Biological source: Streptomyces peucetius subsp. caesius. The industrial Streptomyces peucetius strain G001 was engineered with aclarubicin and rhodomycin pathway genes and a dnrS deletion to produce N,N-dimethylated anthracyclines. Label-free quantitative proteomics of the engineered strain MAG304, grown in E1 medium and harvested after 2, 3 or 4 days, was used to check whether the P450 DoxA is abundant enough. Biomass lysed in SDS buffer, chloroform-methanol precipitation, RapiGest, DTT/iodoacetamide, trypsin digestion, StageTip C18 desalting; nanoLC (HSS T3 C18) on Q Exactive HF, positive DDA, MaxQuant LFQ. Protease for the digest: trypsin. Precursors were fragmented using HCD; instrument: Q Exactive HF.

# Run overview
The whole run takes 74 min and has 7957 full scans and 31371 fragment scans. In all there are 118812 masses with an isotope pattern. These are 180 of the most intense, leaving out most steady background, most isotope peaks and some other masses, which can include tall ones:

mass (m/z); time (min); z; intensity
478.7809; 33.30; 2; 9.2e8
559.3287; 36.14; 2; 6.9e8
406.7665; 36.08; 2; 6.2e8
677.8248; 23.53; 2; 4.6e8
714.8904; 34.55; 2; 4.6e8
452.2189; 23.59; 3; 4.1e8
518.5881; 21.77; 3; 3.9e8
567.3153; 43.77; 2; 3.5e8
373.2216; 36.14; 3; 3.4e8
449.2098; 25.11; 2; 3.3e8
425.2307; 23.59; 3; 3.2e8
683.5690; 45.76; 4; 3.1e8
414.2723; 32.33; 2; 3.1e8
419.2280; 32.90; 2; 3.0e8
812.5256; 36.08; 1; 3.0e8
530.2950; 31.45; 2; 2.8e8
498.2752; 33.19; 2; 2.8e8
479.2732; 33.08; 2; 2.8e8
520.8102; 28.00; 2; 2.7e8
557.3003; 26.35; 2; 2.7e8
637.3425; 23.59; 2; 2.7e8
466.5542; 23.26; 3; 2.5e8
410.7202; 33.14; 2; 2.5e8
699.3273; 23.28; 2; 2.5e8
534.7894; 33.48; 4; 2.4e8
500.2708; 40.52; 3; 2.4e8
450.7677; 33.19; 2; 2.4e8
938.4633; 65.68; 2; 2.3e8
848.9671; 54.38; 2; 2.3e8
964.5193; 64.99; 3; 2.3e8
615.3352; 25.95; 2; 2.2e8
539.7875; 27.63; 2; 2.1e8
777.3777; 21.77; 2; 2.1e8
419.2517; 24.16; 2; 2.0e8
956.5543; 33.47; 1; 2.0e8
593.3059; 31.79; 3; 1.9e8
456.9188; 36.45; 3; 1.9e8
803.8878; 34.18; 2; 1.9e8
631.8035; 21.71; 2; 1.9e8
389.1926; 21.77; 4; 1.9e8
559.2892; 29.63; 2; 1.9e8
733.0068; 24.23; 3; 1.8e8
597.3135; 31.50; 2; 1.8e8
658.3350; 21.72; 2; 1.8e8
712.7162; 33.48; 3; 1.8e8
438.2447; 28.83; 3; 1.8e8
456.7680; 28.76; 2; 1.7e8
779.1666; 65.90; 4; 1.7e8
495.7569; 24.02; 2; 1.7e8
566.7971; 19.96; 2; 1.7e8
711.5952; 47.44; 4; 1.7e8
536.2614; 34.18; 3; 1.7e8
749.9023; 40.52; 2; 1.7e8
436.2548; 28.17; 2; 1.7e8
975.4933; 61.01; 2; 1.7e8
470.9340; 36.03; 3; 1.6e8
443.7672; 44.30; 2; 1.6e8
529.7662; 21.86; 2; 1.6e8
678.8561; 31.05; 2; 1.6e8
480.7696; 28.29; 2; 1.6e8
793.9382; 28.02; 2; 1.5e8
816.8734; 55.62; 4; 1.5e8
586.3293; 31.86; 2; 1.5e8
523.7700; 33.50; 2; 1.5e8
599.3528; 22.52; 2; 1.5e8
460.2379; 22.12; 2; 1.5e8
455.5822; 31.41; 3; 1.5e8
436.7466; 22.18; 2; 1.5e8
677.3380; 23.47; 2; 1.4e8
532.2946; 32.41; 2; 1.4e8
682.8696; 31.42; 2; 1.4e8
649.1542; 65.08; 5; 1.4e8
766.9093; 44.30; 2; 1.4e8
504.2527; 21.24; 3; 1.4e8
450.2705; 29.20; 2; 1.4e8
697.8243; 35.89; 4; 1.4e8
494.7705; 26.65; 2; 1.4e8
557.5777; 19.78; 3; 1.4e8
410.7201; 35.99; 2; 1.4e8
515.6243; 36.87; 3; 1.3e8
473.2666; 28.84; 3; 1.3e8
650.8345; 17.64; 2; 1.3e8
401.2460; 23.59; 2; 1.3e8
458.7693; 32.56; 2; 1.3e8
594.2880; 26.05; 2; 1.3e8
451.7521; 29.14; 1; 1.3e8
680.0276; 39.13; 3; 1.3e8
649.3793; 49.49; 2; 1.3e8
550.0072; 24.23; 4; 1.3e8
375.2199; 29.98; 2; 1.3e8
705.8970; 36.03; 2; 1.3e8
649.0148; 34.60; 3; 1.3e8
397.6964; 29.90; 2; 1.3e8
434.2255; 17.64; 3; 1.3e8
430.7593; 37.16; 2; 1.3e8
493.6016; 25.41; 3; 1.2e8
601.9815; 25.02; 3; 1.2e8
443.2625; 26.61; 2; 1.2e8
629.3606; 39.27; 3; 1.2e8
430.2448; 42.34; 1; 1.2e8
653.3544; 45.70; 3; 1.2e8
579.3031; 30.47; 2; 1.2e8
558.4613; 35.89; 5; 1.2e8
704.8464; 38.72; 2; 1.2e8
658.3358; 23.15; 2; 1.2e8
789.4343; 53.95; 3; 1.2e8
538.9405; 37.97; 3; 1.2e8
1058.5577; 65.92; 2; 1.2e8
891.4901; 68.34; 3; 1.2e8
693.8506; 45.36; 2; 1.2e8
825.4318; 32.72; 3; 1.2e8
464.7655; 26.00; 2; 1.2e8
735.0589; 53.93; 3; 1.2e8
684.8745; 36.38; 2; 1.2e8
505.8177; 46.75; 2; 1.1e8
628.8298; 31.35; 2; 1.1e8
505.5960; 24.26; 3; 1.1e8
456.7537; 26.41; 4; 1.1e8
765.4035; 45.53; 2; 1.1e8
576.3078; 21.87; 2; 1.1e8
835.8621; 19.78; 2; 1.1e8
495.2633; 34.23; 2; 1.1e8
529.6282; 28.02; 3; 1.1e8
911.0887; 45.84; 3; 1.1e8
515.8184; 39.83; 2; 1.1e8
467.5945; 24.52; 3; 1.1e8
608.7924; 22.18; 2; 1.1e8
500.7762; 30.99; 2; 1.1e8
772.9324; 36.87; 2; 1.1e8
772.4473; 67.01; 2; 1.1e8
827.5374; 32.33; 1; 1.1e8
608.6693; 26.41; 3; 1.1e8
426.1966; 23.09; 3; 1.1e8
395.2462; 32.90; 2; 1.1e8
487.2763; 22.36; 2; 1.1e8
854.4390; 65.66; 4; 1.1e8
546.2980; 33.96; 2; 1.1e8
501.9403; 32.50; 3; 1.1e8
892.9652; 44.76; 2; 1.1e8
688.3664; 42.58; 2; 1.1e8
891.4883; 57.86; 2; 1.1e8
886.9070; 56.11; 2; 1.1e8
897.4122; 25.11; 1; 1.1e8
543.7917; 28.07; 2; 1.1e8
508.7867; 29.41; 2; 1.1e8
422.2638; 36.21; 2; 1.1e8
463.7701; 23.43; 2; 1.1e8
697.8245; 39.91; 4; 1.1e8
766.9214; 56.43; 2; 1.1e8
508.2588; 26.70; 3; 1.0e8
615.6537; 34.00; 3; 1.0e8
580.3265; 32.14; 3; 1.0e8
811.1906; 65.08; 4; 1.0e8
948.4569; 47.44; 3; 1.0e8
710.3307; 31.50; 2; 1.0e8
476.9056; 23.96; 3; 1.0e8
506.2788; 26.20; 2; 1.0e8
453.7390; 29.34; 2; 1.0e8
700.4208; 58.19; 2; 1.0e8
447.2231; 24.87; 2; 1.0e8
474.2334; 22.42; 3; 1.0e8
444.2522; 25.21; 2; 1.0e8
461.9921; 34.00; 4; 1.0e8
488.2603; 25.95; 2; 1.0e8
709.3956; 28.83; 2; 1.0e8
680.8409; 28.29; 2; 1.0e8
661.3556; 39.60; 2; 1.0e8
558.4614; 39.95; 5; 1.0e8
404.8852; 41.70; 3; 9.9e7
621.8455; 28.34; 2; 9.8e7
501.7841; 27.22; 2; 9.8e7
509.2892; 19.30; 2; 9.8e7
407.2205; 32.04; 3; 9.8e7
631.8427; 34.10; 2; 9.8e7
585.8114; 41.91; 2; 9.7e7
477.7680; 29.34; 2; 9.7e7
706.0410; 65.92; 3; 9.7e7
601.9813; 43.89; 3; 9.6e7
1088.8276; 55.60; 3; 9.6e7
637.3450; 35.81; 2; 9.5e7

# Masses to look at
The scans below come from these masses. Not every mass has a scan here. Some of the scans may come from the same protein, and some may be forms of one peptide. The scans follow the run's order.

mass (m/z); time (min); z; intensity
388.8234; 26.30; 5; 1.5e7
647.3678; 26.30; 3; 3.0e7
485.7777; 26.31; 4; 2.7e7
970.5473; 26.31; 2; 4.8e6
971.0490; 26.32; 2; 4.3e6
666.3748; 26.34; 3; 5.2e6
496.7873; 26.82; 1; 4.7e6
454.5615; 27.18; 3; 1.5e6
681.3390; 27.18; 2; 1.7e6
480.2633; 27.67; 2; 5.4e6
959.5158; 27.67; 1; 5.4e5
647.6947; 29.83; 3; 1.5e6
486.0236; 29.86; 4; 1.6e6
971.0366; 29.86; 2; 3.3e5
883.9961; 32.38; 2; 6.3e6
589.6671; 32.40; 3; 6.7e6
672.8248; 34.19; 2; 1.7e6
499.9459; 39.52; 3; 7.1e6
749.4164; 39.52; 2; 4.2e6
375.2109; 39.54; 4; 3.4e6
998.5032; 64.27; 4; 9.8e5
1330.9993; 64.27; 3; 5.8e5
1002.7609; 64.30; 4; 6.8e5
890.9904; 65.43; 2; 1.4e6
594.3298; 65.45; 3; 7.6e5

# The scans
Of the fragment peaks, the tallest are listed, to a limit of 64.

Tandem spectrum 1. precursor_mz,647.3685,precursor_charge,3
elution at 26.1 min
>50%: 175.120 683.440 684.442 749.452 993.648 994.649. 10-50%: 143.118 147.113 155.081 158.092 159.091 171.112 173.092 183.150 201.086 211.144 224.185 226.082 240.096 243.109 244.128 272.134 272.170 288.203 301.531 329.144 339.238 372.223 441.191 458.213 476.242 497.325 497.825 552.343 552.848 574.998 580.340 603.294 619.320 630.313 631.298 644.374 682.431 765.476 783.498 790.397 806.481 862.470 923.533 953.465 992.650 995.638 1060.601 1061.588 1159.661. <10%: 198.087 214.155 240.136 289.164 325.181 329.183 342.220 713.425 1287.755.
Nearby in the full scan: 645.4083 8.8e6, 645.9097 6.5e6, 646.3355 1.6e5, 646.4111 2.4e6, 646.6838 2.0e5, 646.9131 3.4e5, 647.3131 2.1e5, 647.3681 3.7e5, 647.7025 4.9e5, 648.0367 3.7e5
Likeliest peptide: AEQNPLKVHNLRPAPGAK
Assignment confidence: 99%
Assigned peaks:
* 749.452 = y14^2+
* 173.092 = a2
* 1060.601 = y10
* 372.223 = y4
* 201.086 = b2
* 1159.661 = y11
* 644.374 = y12^2+
* 147.113 = y1
* 329.144 = b3
* 862.470 = b8-H2O
* 580.340 = y11^2+
* 923.533 = y9
* 806.481 = y15^2+
* 339.238 = internal-PLK
* 1287.755 = y12

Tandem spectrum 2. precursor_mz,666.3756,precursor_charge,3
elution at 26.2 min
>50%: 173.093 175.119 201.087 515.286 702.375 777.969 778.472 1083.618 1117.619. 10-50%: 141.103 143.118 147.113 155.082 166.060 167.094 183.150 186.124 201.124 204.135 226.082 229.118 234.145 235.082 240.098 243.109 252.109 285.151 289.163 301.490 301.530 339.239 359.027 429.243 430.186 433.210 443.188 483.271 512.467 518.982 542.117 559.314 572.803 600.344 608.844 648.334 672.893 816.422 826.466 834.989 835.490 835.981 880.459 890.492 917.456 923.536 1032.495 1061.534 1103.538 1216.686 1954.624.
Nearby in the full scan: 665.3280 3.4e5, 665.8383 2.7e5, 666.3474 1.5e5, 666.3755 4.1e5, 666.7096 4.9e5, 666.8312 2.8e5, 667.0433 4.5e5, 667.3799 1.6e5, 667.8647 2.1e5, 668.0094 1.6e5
Likeliest peptide: AEQNPLKVH(cam)NLRPAPGAK
Assignment confidence: 35%
Alternative assignments: AEQNPLKVHNLRPAPGAK(cam) - 35%
Assigned peaks (top candidate):
* 778.472 = y14^2+ M+1
* 777.969 = y14^2+
* 173.093 = a2
* 1117.619 = y10
* 201.087 = b2
* 835.490 = y15^2+ M+1
* 672.893 = y12^2+
* 147.113 = y1
* 608.844 = y11^2+
* 834.989 = y15^2+
* 339.239 = internal-PLK
* 201.124 = y2-NH3
* 1216.686 = y11
* 923.536 = y9
* 559.314 = y10^2+
* 890.492 = b16^2+
* 826.466 = y15-NH3^2+
* 600.344 = y11-NH3^2+
* 443.188 = b4

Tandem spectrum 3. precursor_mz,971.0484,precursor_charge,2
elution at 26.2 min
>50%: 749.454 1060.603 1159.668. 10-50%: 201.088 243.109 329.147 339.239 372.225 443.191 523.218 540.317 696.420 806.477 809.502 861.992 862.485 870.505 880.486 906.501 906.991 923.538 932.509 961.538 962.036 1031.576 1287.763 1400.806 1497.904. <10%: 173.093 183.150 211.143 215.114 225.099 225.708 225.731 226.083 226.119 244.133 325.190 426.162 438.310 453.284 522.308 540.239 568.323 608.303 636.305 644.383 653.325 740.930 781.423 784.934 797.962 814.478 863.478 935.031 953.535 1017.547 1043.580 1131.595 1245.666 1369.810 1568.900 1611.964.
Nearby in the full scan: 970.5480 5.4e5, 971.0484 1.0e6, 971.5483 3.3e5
Likeliest peptide: AEQNPLKVHNLRPAPGAK selected as M+1
Assignment confidence: 99%
Assigned peaks:
* 1060.603 = y10
* 1159.668 = y11
* 749.454 = y14^2+
* 1497.904 = y14
* 339.239 = internal-PLK
* 372.225 = y4
* 1287.763 = y12
* 923.538 = y9
* 962.036 = parent-NH3^2+
* 880.486 = b8
* 540.317 = y6
* 862.485 = b8-H2O
* 443.191 = b4
* 243.109 = internal-QN
* 861.992 = y16-NH3^2+
* 329.147 = b3
* 870.505 = y16^2+
* 806.477 = y15^2+
* 809.502 = y8
* 201.088 = b2
* 523.218 = b5-NH3
* 696.420 = y7
* 961.538 = parent-H2O^2+
* 653.325 = b6
* 540.239 = b5
* 636.305 = b6-NH3
* 1043.580 = y10-NH3
* 781.423 = b7
* 438.310 = internal-PLKV
* 173.093 = a2
* 426.162 = b4-NH3
* 183.150 = internal-PL-CO
* 784.934 = b14^2+
* 1017.547 = b9
* 797.962 = y15-NH3^2+
* 453.284 = internal-NPLK
* 644.383 = y12^2+
* 226.119 = internal-APG
* 211.143 = internal-PL
* 215.114 = internal-QN-CO
* 935.031 = y17^2+
* 1131.595 = b10
* 325.190 = internal-NPL
* 1611.964 = y15

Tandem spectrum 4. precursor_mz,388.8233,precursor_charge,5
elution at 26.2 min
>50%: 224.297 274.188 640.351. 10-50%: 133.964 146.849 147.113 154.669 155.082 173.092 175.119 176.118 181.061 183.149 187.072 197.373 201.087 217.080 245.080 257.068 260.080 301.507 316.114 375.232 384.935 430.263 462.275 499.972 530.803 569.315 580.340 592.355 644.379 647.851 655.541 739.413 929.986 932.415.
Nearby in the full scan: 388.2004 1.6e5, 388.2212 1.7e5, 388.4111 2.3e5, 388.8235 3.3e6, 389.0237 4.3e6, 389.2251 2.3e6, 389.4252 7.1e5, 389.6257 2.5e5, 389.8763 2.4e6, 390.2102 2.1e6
Same neutral mass as scan 1, at another charge and at about the same time. Shared peaks include scan 1's b2, y1, y11^2+ and y12^2+.
Likeliest peptide: AEQNPLKVHNLRPAPGAK
Assignment confidence: 90%
Assigned peaks:
* 530.803 = y10^2+
* 173.092 = a2
* 499.972 = y14^3+
* 147.113 = y1
* 580.340 = y11^2+
* 644.379 = y12^2+
* 462.275 = y9^2+
* 201.087 = b2

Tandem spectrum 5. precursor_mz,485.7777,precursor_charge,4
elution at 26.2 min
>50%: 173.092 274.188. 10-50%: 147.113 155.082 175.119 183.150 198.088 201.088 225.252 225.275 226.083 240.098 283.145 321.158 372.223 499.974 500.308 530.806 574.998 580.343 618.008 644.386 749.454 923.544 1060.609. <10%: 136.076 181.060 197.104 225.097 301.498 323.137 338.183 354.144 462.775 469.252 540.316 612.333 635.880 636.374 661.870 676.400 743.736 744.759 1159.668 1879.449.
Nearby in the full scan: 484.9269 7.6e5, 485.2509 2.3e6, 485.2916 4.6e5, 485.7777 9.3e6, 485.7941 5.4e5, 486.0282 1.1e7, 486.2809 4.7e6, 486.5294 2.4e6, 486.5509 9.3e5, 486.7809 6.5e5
The same neutral mass as scan 4, at another charge and at about the same time. Recurring here: scan 4's b2, y1, y10^2+, y11^2+, y12^2+ and y14^3+.
Likeliest peptide: AEQNPLKVHNLRPAPGAK
Assignment confidence: 99%
Assigned peaks:
* 173.092 = a2
* 644.386 = y12^2+
* 530.806 = y10^2+
* 749.454 = y14^2+
* 201.088 = b2
* 580.343 = y11^2+
* 147.113 = y1
* 372.223 = y4
* 1060.609 = y10
* 500.308 = y14^3+ M+1
* 499.974 = y14^3+
* 923.544 = y9
* 635.880 = y12-NH3^2+
* 1159.668 = y11
* 540.316 = y6

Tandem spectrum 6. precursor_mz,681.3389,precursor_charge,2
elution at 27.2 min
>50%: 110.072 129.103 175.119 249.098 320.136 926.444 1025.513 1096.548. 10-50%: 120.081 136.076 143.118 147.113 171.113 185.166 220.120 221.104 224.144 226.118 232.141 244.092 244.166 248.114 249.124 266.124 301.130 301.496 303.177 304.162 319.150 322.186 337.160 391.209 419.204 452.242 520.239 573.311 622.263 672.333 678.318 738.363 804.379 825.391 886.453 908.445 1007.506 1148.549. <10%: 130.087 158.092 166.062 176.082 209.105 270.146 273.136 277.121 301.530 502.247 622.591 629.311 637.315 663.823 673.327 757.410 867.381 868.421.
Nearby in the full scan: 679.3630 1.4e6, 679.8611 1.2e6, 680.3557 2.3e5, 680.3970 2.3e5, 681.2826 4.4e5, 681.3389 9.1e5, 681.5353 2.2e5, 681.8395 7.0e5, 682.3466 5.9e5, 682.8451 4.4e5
Likeliest peptide: QHAVTSTVMMTR
Assignment confidence: 99%
Assigned peaks:
* 110.072 = immonium H
* 249.098 = b2-NH3
* 1096.548 = y10
* 926.444 = y8
* 175.119 = y1
* 1025.513 = y9
* 320.136 = b3-NH3
* 248.114 = b2-H2O
* 672.333 = parent-H2O^2+
* 825.391 = y7
* 171.113 = internal-AV
* 266.124 = b2
* 337.160 = b3
* 143.118 = internal-AV-CO
* 520.239 = y4-H2O
* 419.204 = b4-NH3
* 319.150 = b3-H2O
* 1007.506 = y9-H2O
* 738.363 = y6
* 158.092 = y1-NH3
* 209.105 = internal-HA
* 637.315 = y5

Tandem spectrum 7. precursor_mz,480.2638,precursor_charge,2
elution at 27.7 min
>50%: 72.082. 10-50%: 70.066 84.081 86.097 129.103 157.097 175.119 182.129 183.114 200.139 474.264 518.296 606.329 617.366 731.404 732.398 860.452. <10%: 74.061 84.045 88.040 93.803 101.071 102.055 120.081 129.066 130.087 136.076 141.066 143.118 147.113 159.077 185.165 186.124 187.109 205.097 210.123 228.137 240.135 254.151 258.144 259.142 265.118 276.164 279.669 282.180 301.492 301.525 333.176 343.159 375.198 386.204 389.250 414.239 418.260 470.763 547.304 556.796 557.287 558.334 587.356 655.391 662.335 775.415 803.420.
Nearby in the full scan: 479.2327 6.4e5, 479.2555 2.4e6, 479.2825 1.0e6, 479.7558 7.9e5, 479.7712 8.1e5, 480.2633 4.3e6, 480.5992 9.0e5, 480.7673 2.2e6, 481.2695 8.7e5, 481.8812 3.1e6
Likeliest peptide: VGADVEITR
Assignment confidence: 99%
Protein: Imidazole glycerol phosphate synthase subunit HisH (hisH, A0ABY6I5T0)
Assigned peaks:
* 72.082 = immonium V
* 129.103 = a2
* 157.097 = b2
* 518.296 = y4
* 175.119 = y1
* 617.366 = y5
* 86.097 = immonium L/I
* 860.452 = y8
* 732.398 = y6
* 200.139 = a3
* 389.250 = y3
* 74.061 = immonium T
* 343.159 = b4
* 803.420 = y7
* 228.137 = b3
* 84.045 = immonium E-H2O
* 101.071 = internal-GA-CO
* 88.040 = immonium D
* 210.123 = b3-H2O
* 129.066 = internal-GA
* 276.164 = y2
* 259.142 = y2-NH3
* 102.055 = immonium E

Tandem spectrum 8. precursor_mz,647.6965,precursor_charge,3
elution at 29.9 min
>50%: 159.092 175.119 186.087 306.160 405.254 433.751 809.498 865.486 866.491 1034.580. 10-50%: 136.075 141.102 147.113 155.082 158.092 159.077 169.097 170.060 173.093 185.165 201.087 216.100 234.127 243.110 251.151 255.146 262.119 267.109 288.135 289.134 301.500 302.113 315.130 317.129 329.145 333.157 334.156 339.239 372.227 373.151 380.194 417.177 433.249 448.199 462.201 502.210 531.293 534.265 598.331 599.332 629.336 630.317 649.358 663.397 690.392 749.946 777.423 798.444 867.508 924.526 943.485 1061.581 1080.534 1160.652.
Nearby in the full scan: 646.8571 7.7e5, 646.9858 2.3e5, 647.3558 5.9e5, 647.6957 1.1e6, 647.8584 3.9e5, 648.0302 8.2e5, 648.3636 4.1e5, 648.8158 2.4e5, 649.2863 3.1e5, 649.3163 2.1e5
Compared with scan 1, this peptide measures about 0.98 Da heavier. Shared peaks include scan 1's b2, b3, y1 and y4. Moved by the same mass, divided by the ion's charge: that scan's y9 to 924.526, y10 to 1061.581, y11 to 1160.652, y14^2+ to 749.946.
Likeliest peptide: AEQNPLKVHN(deam)LRPAPGAK
Assignment confidence: 99%
Assigned peaks:
* 405.254 = y8^2+
* 809.498 = y8
* 173.093 = a2
* 147.113 = y1
* 201.087 = b2
* 749.946 = y14^2+
* 1061.581 = y10
* 1160.652 = y11
* 924.526 = y9
* 372.227 = y4
* 531.293 = y10^2+
* 329.145 = b3
* 798.444 = y15-NH3^2+
* 690.392 = internal-PLKVHN(deam)
* 339.239 = internal-PLK

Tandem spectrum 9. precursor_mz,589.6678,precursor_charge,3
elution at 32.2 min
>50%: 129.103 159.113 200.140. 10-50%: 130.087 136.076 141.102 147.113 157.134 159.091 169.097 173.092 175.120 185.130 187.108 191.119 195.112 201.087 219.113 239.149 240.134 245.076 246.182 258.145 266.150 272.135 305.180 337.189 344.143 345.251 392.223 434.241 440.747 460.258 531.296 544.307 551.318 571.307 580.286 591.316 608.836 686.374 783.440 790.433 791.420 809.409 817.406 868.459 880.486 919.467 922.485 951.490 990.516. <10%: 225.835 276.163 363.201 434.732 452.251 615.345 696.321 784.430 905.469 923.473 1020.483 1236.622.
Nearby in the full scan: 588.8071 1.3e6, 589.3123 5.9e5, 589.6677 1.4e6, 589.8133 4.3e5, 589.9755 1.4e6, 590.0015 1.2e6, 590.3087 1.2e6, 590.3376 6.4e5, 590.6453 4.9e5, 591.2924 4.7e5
Likeliest peptide: IAATPPPPAAPPAAPAATGK
Assignment confidence: 90%
Assigned peaks:
* 129.103 = y1-H2O
* 187.108 = y2-NH3
* 147.113 = y1
* 880.486 = y10
* 240.134 = internal-PAA
* 440.747 = y10^2+
* 544.307 = y6
* 130.087 = y1-NH3
* 783.440 = y9
* 337.189 = internal-PPAA
* 392.223 = y9^2+
* 185.130 = b2
* 266.150 = internal-PPA
* 434.241 = internal-PPPAA
* 305.180 = y3
* 460.258 = internal-PPPPA
* 551.318 = b6
* 686.374 = y8
* 157.134 = a2
* 608.836 = y14^2+
* 615.345 = y7
* 363.201 = internal-PPPA

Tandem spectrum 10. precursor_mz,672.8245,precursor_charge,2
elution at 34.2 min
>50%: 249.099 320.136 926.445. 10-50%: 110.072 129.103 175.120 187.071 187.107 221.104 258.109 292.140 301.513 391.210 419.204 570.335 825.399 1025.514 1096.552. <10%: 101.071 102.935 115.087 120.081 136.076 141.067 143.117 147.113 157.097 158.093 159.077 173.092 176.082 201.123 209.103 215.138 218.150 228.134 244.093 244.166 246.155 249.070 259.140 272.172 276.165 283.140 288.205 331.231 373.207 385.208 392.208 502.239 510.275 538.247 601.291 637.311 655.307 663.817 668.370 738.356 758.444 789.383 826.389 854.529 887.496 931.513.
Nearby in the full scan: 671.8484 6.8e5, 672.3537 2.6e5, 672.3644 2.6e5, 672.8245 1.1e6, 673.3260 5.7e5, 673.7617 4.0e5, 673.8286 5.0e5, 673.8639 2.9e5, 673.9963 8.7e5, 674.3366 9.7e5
Against scan 6, this peptide measures about 17.03 Da lighter. Recurring here: that scan's y1, y5, y6, y7, y8, y9 and y10. Moved by the same mass: scan 6's b2 to 249.099, b3 to 320.136.
Likeliest peptide: (pyro)-QHAVTSTVMMTR
Assignment confidence: 99%
Assigned peaks:
* 320.136 = b3
* 249.099 = b2
* 926.445 = y8
* 825.399 = y7
* 391.210 = a4
* 175.120 = y1
* 221.104 = a2
* 1025.514 = y9
* 1096.552 = y10
* 110.072 = immonium H
* 419.204 = b4
* 292.140 = a3
* 738.356 = y6
* 637.311 = y5
* 101.071 = immonium Q
* 502.239 = b5-H2O
* 538.247 = y4
* 259.140 = y2-NH3
* 276.165 = y2
* 158.093 = y1-NH3
* 209.103 = internal-HA
* 201.123 = internal-VT
* 663.817 = parent-H2O^2+
* 789.383 = b8-H2O

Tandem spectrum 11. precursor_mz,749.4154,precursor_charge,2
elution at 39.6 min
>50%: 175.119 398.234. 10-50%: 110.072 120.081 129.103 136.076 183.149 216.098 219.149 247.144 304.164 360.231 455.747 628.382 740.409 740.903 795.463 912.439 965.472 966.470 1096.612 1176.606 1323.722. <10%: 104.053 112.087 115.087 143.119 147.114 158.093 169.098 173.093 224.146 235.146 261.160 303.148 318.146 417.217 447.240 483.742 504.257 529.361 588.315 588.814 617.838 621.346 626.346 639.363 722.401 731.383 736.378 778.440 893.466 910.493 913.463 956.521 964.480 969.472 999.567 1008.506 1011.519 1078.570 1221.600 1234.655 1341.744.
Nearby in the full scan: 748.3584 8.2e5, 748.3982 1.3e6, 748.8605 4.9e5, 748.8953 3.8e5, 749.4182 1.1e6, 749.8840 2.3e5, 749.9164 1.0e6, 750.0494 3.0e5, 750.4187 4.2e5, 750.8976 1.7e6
Likeliest peptide: VFLLDDHEVVRR
Assignment confidence: 99%
Assigned peaks:
* 398.234 = y6^2+
* 175.119 = y1
* 455.747 = y7^2+
* 247.144 = b2
* 740.903 = parent-NH3^2+
* 219.149 = a2
* 120.081 = immonium F
* 740.409 = parent-H2O^2+
* 110.072 = immonium H
* 795.463 = y6
* 360.231 = b3
* 1323.722 = b11
* 626.346 = y10^2+
* 158.093 = y1-NH3
* 893.466 = y7-NH3
* 112.087 = immonium R-NH3
* 969.472 = b8
* 447.240 = y7-NH3^2+
* 504.257 = y8-H2O^2+
* 910.493 = y7
* 529.361 = y4
* 778.440 = y6-NH3
* 617.838 = y10-NH3^2+
* 261.160 = internal-FL
* 1234.655 = y10-NH3

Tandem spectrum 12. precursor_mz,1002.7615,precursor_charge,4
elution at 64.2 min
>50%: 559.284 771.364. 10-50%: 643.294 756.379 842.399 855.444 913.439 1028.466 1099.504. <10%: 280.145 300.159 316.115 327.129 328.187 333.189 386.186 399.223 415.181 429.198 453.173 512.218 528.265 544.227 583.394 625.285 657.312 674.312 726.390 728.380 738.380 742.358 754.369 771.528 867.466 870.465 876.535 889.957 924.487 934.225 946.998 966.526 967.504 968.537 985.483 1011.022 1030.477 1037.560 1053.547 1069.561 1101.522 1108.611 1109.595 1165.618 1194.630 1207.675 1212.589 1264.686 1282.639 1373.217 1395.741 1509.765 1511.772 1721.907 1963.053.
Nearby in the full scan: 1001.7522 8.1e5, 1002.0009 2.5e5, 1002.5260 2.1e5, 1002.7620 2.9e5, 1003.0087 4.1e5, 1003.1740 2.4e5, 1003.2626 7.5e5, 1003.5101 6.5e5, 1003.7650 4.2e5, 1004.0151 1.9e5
Likeliest peptide: VLDAEDLVITDNRGPIGLAGVM(ox)GGANTEIADAAPDPETGR selected as M+1
Assignment confidence: 80%
Alternative assignments: VLDAEDLVITDNRGPIGLAGVM(ox)GGAN(deam)TEIADAAPDPETGR - 5%
Assigned peaks (top candidate):
* 559.284 = y5
* 771.364 = y7
* 842.399 = y8
* 1099.504 = y11
* 756.379 = b7
* 913.439 = y9
* 1028.466 = y10
* 643.294 = b6
* 855.444 = b8
* 328.187 = b3
* 333.189 = y3
* 1212.589 = y12
* 386.186 = y7^2+
* 528.265 = b5
* 1721.907 = b16
* 429.198 = internal-LDAE
* 968.537 = b9
* 280.145 = y5^2+
* 316.115 = internal-DAE
* 399.223 = b4
* 625.285 = b6-H2O
* 728.380 = a7
* 674.312 = y6
* 1511.772 = b14
* 1963.053 = b19

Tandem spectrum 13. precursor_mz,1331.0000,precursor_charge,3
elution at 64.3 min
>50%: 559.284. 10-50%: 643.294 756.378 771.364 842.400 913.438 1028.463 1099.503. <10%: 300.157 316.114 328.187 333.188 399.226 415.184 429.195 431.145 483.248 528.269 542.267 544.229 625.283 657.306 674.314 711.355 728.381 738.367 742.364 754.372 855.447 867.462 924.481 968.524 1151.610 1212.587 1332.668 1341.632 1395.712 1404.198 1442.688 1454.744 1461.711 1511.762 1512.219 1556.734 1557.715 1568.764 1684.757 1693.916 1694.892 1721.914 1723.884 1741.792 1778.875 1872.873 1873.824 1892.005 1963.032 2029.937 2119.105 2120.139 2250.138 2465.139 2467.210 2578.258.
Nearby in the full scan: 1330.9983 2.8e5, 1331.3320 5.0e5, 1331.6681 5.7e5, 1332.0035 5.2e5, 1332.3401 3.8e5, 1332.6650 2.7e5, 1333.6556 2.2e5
Likeliest peptide: VLDAEDLVITDNRGPIGLAGVMGGANTEIADAAPDPETGR
Assignment confidence: 99%
Assigned peaks:
* 559.284 = y5
* 771.364 = y7
* 913.438 = y9
* 1099.503 = y11
* 842.400 = y8
* 756.378 = b7
* 643.294 = b6
* 1028.463 = y10
* 328.187 = b3
* 333.188 = y3
* 855.447 = b8
* 1721.914 = b16
* 1212.587 = y12
* 1741.792 = y18
* 528.269 = b5
* 1568.764 = y32^2+
* 429.195 = internal-LDAE
* 1872.873 = y19
* 625.283 = b6-H2O
* 1512.219 = y31^2+
* 1693.916 = a16
* 1556.734 = y15
* 316.114 = internal-DAE
* 1341.632 = y13
* 1442.688 = y14
* 1404.198 = y29^2+
* 1892.005 = b18
* 1454.744 = b13
* 2119.105 = b21
* 738.367 = b7-H2O
* 728.381 = a7
* 1511.762 = b14
* 1963.032 = b19
* 2250.138 = b22
* 399.226 = b4
* 1461.711 = y30^2+
* 674.314 = y6
* 542.267 = y5-NH3
* 1684.757 = y17
* 968.524 = b9
* 300.157 = internal-LDA

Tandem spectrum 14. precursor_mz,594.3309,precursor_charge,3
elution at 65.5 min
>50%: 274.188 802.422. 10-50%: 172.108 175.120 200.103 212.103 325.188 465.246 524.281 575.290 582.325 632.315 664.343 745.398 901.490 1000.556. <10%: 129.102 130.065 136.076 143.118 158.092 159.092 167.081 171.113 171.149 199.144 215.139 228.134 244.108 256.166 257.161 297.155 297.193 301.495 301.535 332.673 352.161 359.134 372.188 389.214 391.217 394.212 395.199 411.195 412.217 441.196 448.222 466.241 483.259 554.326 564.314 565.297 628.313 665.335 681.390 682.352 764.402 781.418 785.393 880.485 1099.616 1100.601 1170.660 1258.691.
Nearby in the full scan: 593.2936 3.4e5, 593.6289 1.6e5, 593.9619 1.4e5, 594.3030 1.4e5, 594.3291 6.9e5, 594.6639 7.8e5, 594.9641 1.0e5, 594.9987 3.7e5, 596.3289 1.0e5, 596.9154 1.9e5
Likeliest peptide: (cam)-AAPNLSAVVVGLGWDVR
Assignment confidence: 70%
Assigned peaks:
* 274.188 = y2
* 802.422 = y7
* 632.315 = y5
* 172.108 = a2
* 212.103 = internal-PN
* 901.490 = y8
* 325.188 = internal-PNL
* 175.120 = y1
* 582.325 = internal-PNLSAV
* 200.103 = b2
* 664.343 = b7-H2O
* 524.281 = b5
* 745.398 = y6
* 1000.556 = y9
* 575.290 = y4
* 483.259 = internal-PNLSA
* 143.118 = internal-AV-CO
* 682.352 = b7
* 781.418 = b8
* 159.092 = immonium W
* 297.155 = b3
* 389.214 = y3
* 359.134 = internal-GWD
* 412.217 = internal-PNLS
* 171.149 = internal-VV-CO
* 158.092 = y1-NH3
* 257.161 = y2-NH3
* 171.113 = internal-AV
* 1099.616 = y10
* 199.144 = internal-VV
* 372.188 = y3-NH3
* 411.195 = b4
* 764.402 = b8-NH3
* 244.108 = internal-GW
* 785.393 = y7-NH3
* 228.134 = internal-NL
* 256.166 = internal-VVG
* 880.485 = b9
* 1170.660 = y11

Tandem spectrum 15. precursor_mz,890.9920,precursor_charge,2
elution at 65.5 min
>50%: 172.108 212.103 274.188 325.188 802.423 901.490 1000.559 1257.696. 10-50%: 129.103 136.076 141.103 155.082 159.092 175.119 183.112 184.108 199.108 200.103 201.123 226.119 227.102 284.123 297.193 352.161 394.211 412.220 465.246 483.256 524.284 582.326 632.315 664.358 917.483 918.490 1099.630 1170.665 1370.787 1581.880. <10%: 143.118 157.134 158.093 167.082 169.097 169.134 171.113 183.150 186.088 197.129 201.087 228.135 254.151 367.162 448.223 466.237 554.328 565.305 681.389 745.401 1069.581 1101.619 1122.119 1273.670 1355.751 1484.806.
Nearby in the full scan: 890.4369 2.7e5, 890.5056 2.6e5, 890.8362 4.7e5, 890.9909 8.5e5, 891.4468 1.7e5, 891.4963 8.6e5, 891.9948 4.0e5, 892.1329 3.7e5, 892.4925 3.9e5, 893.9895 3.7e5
Likeliest peptide: (cam)-AAPNLSAVVVGLGWDVR
Assignment confidence: 70%
Assigned peaks:
* 212.103 = internal-PN
* 274.188 = y2
* 325.188 = internal-PNL
* 1000.559 = y9
* 1257.696 = y12
* 802.423 = y7
* 901.490 = y8
* 172.108 = a2
* 1099.630 = y10
* 175.119 = y1
* 1170.665 = y11
* 1581.880 = y15
* 582.326 = internal-PNLSAV
* 632.315 = y5
* 200.103 = b2
* 483.256 = internal-PNLSA
* 1370.787 = y13
* 412.220 = internal-PNLS
* 201.123 = internal-LS
* 524.284 = b5
* 184.108 = internal-PN-CO
* 159.092 = immonium W
* 183.112 = internal-LS-H2O
* 141.103 = internal-AP-CO
* 169.097 = internal-AP
* 143.118 = internal-AV-CO
* 228.135 = internal-NL
* 745.401 = y6
* 171.113 = internal-AV
* 158.093 = y1-NH3

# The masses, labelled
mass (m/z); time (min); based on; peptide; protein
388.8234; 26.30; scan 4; AEQNPLKVHNLRPAPGAK; -
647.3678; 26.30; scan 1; AEQNPLKVHNLRPAPGAK; -
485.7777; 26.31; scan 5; AEQNPLKVHNLRPAPGAK; -
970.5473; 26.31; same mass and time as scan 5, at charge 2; AEQNPLKVHNLRPAPGAK; -
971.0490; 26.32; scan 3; AEQNPLKVHNLRPAPGAK selected as M+1; -
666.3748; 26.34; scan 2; AEQNPLKVH(cam)NLRPAPGAK (only a guess); -
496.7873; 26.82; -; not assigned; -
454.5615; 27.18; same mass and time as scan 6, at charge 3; QHAVTSTVMMTR; -
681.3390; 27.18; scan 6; QHAVTSTVMMTR; -
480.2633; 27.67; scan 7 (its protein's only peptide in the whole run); VGADVEITR; hisH (rests on one peptide)
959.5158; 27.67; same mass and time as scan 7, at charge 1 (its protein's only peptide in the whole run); VGADVEITR; hisH (rests on one peptide)
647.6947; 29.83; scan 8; AEQNPLKVHN(deam)LRPAPGAK; -
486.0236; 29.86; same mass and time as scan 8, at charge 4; AEQNPLKVHN(deam)LRPAPGAK; -
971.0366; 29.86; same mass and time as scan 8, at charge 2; AEQNPLKVHN(deam)LRPAPGAK; -
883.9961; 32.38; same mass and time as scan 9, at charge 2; IAATPPPPAAPPAAPAATGK; -
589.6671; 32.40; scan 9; IAATPPPPAAPPAAPAATGK; -
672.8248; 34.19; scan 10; (pyro)-QHAVTSTVMMTR; -
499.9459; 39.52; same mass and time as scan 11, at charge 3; VFLLDDHEVVRR; -
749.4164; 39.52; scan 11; VFLLDDHEVVRR; -
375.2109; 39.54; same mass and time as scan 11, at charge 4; VFLLDDHEVVRR; -
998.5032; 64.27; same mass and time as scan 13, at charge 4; VLDAEDLVITDNRGPIGLAGVMGGANTEIADAAPDPETGR; -
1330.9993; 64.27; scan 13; VLDAEDLVITDNRGPIGLAGVMGGANTEIADAAPDPETGR; -
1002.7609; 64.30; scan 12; VLDAEDLVITDNRGPIGLAGVM(ox)GGANTEIADAAPDPETGR selected as M+1 (uncertain); -
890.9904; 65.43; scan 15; (cam)-AAPNLSAVVVGLGWDVR (uncertain); -
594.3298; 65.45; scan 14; (cam)-AAPNLSAVVVGLGWDVR (uncertain); -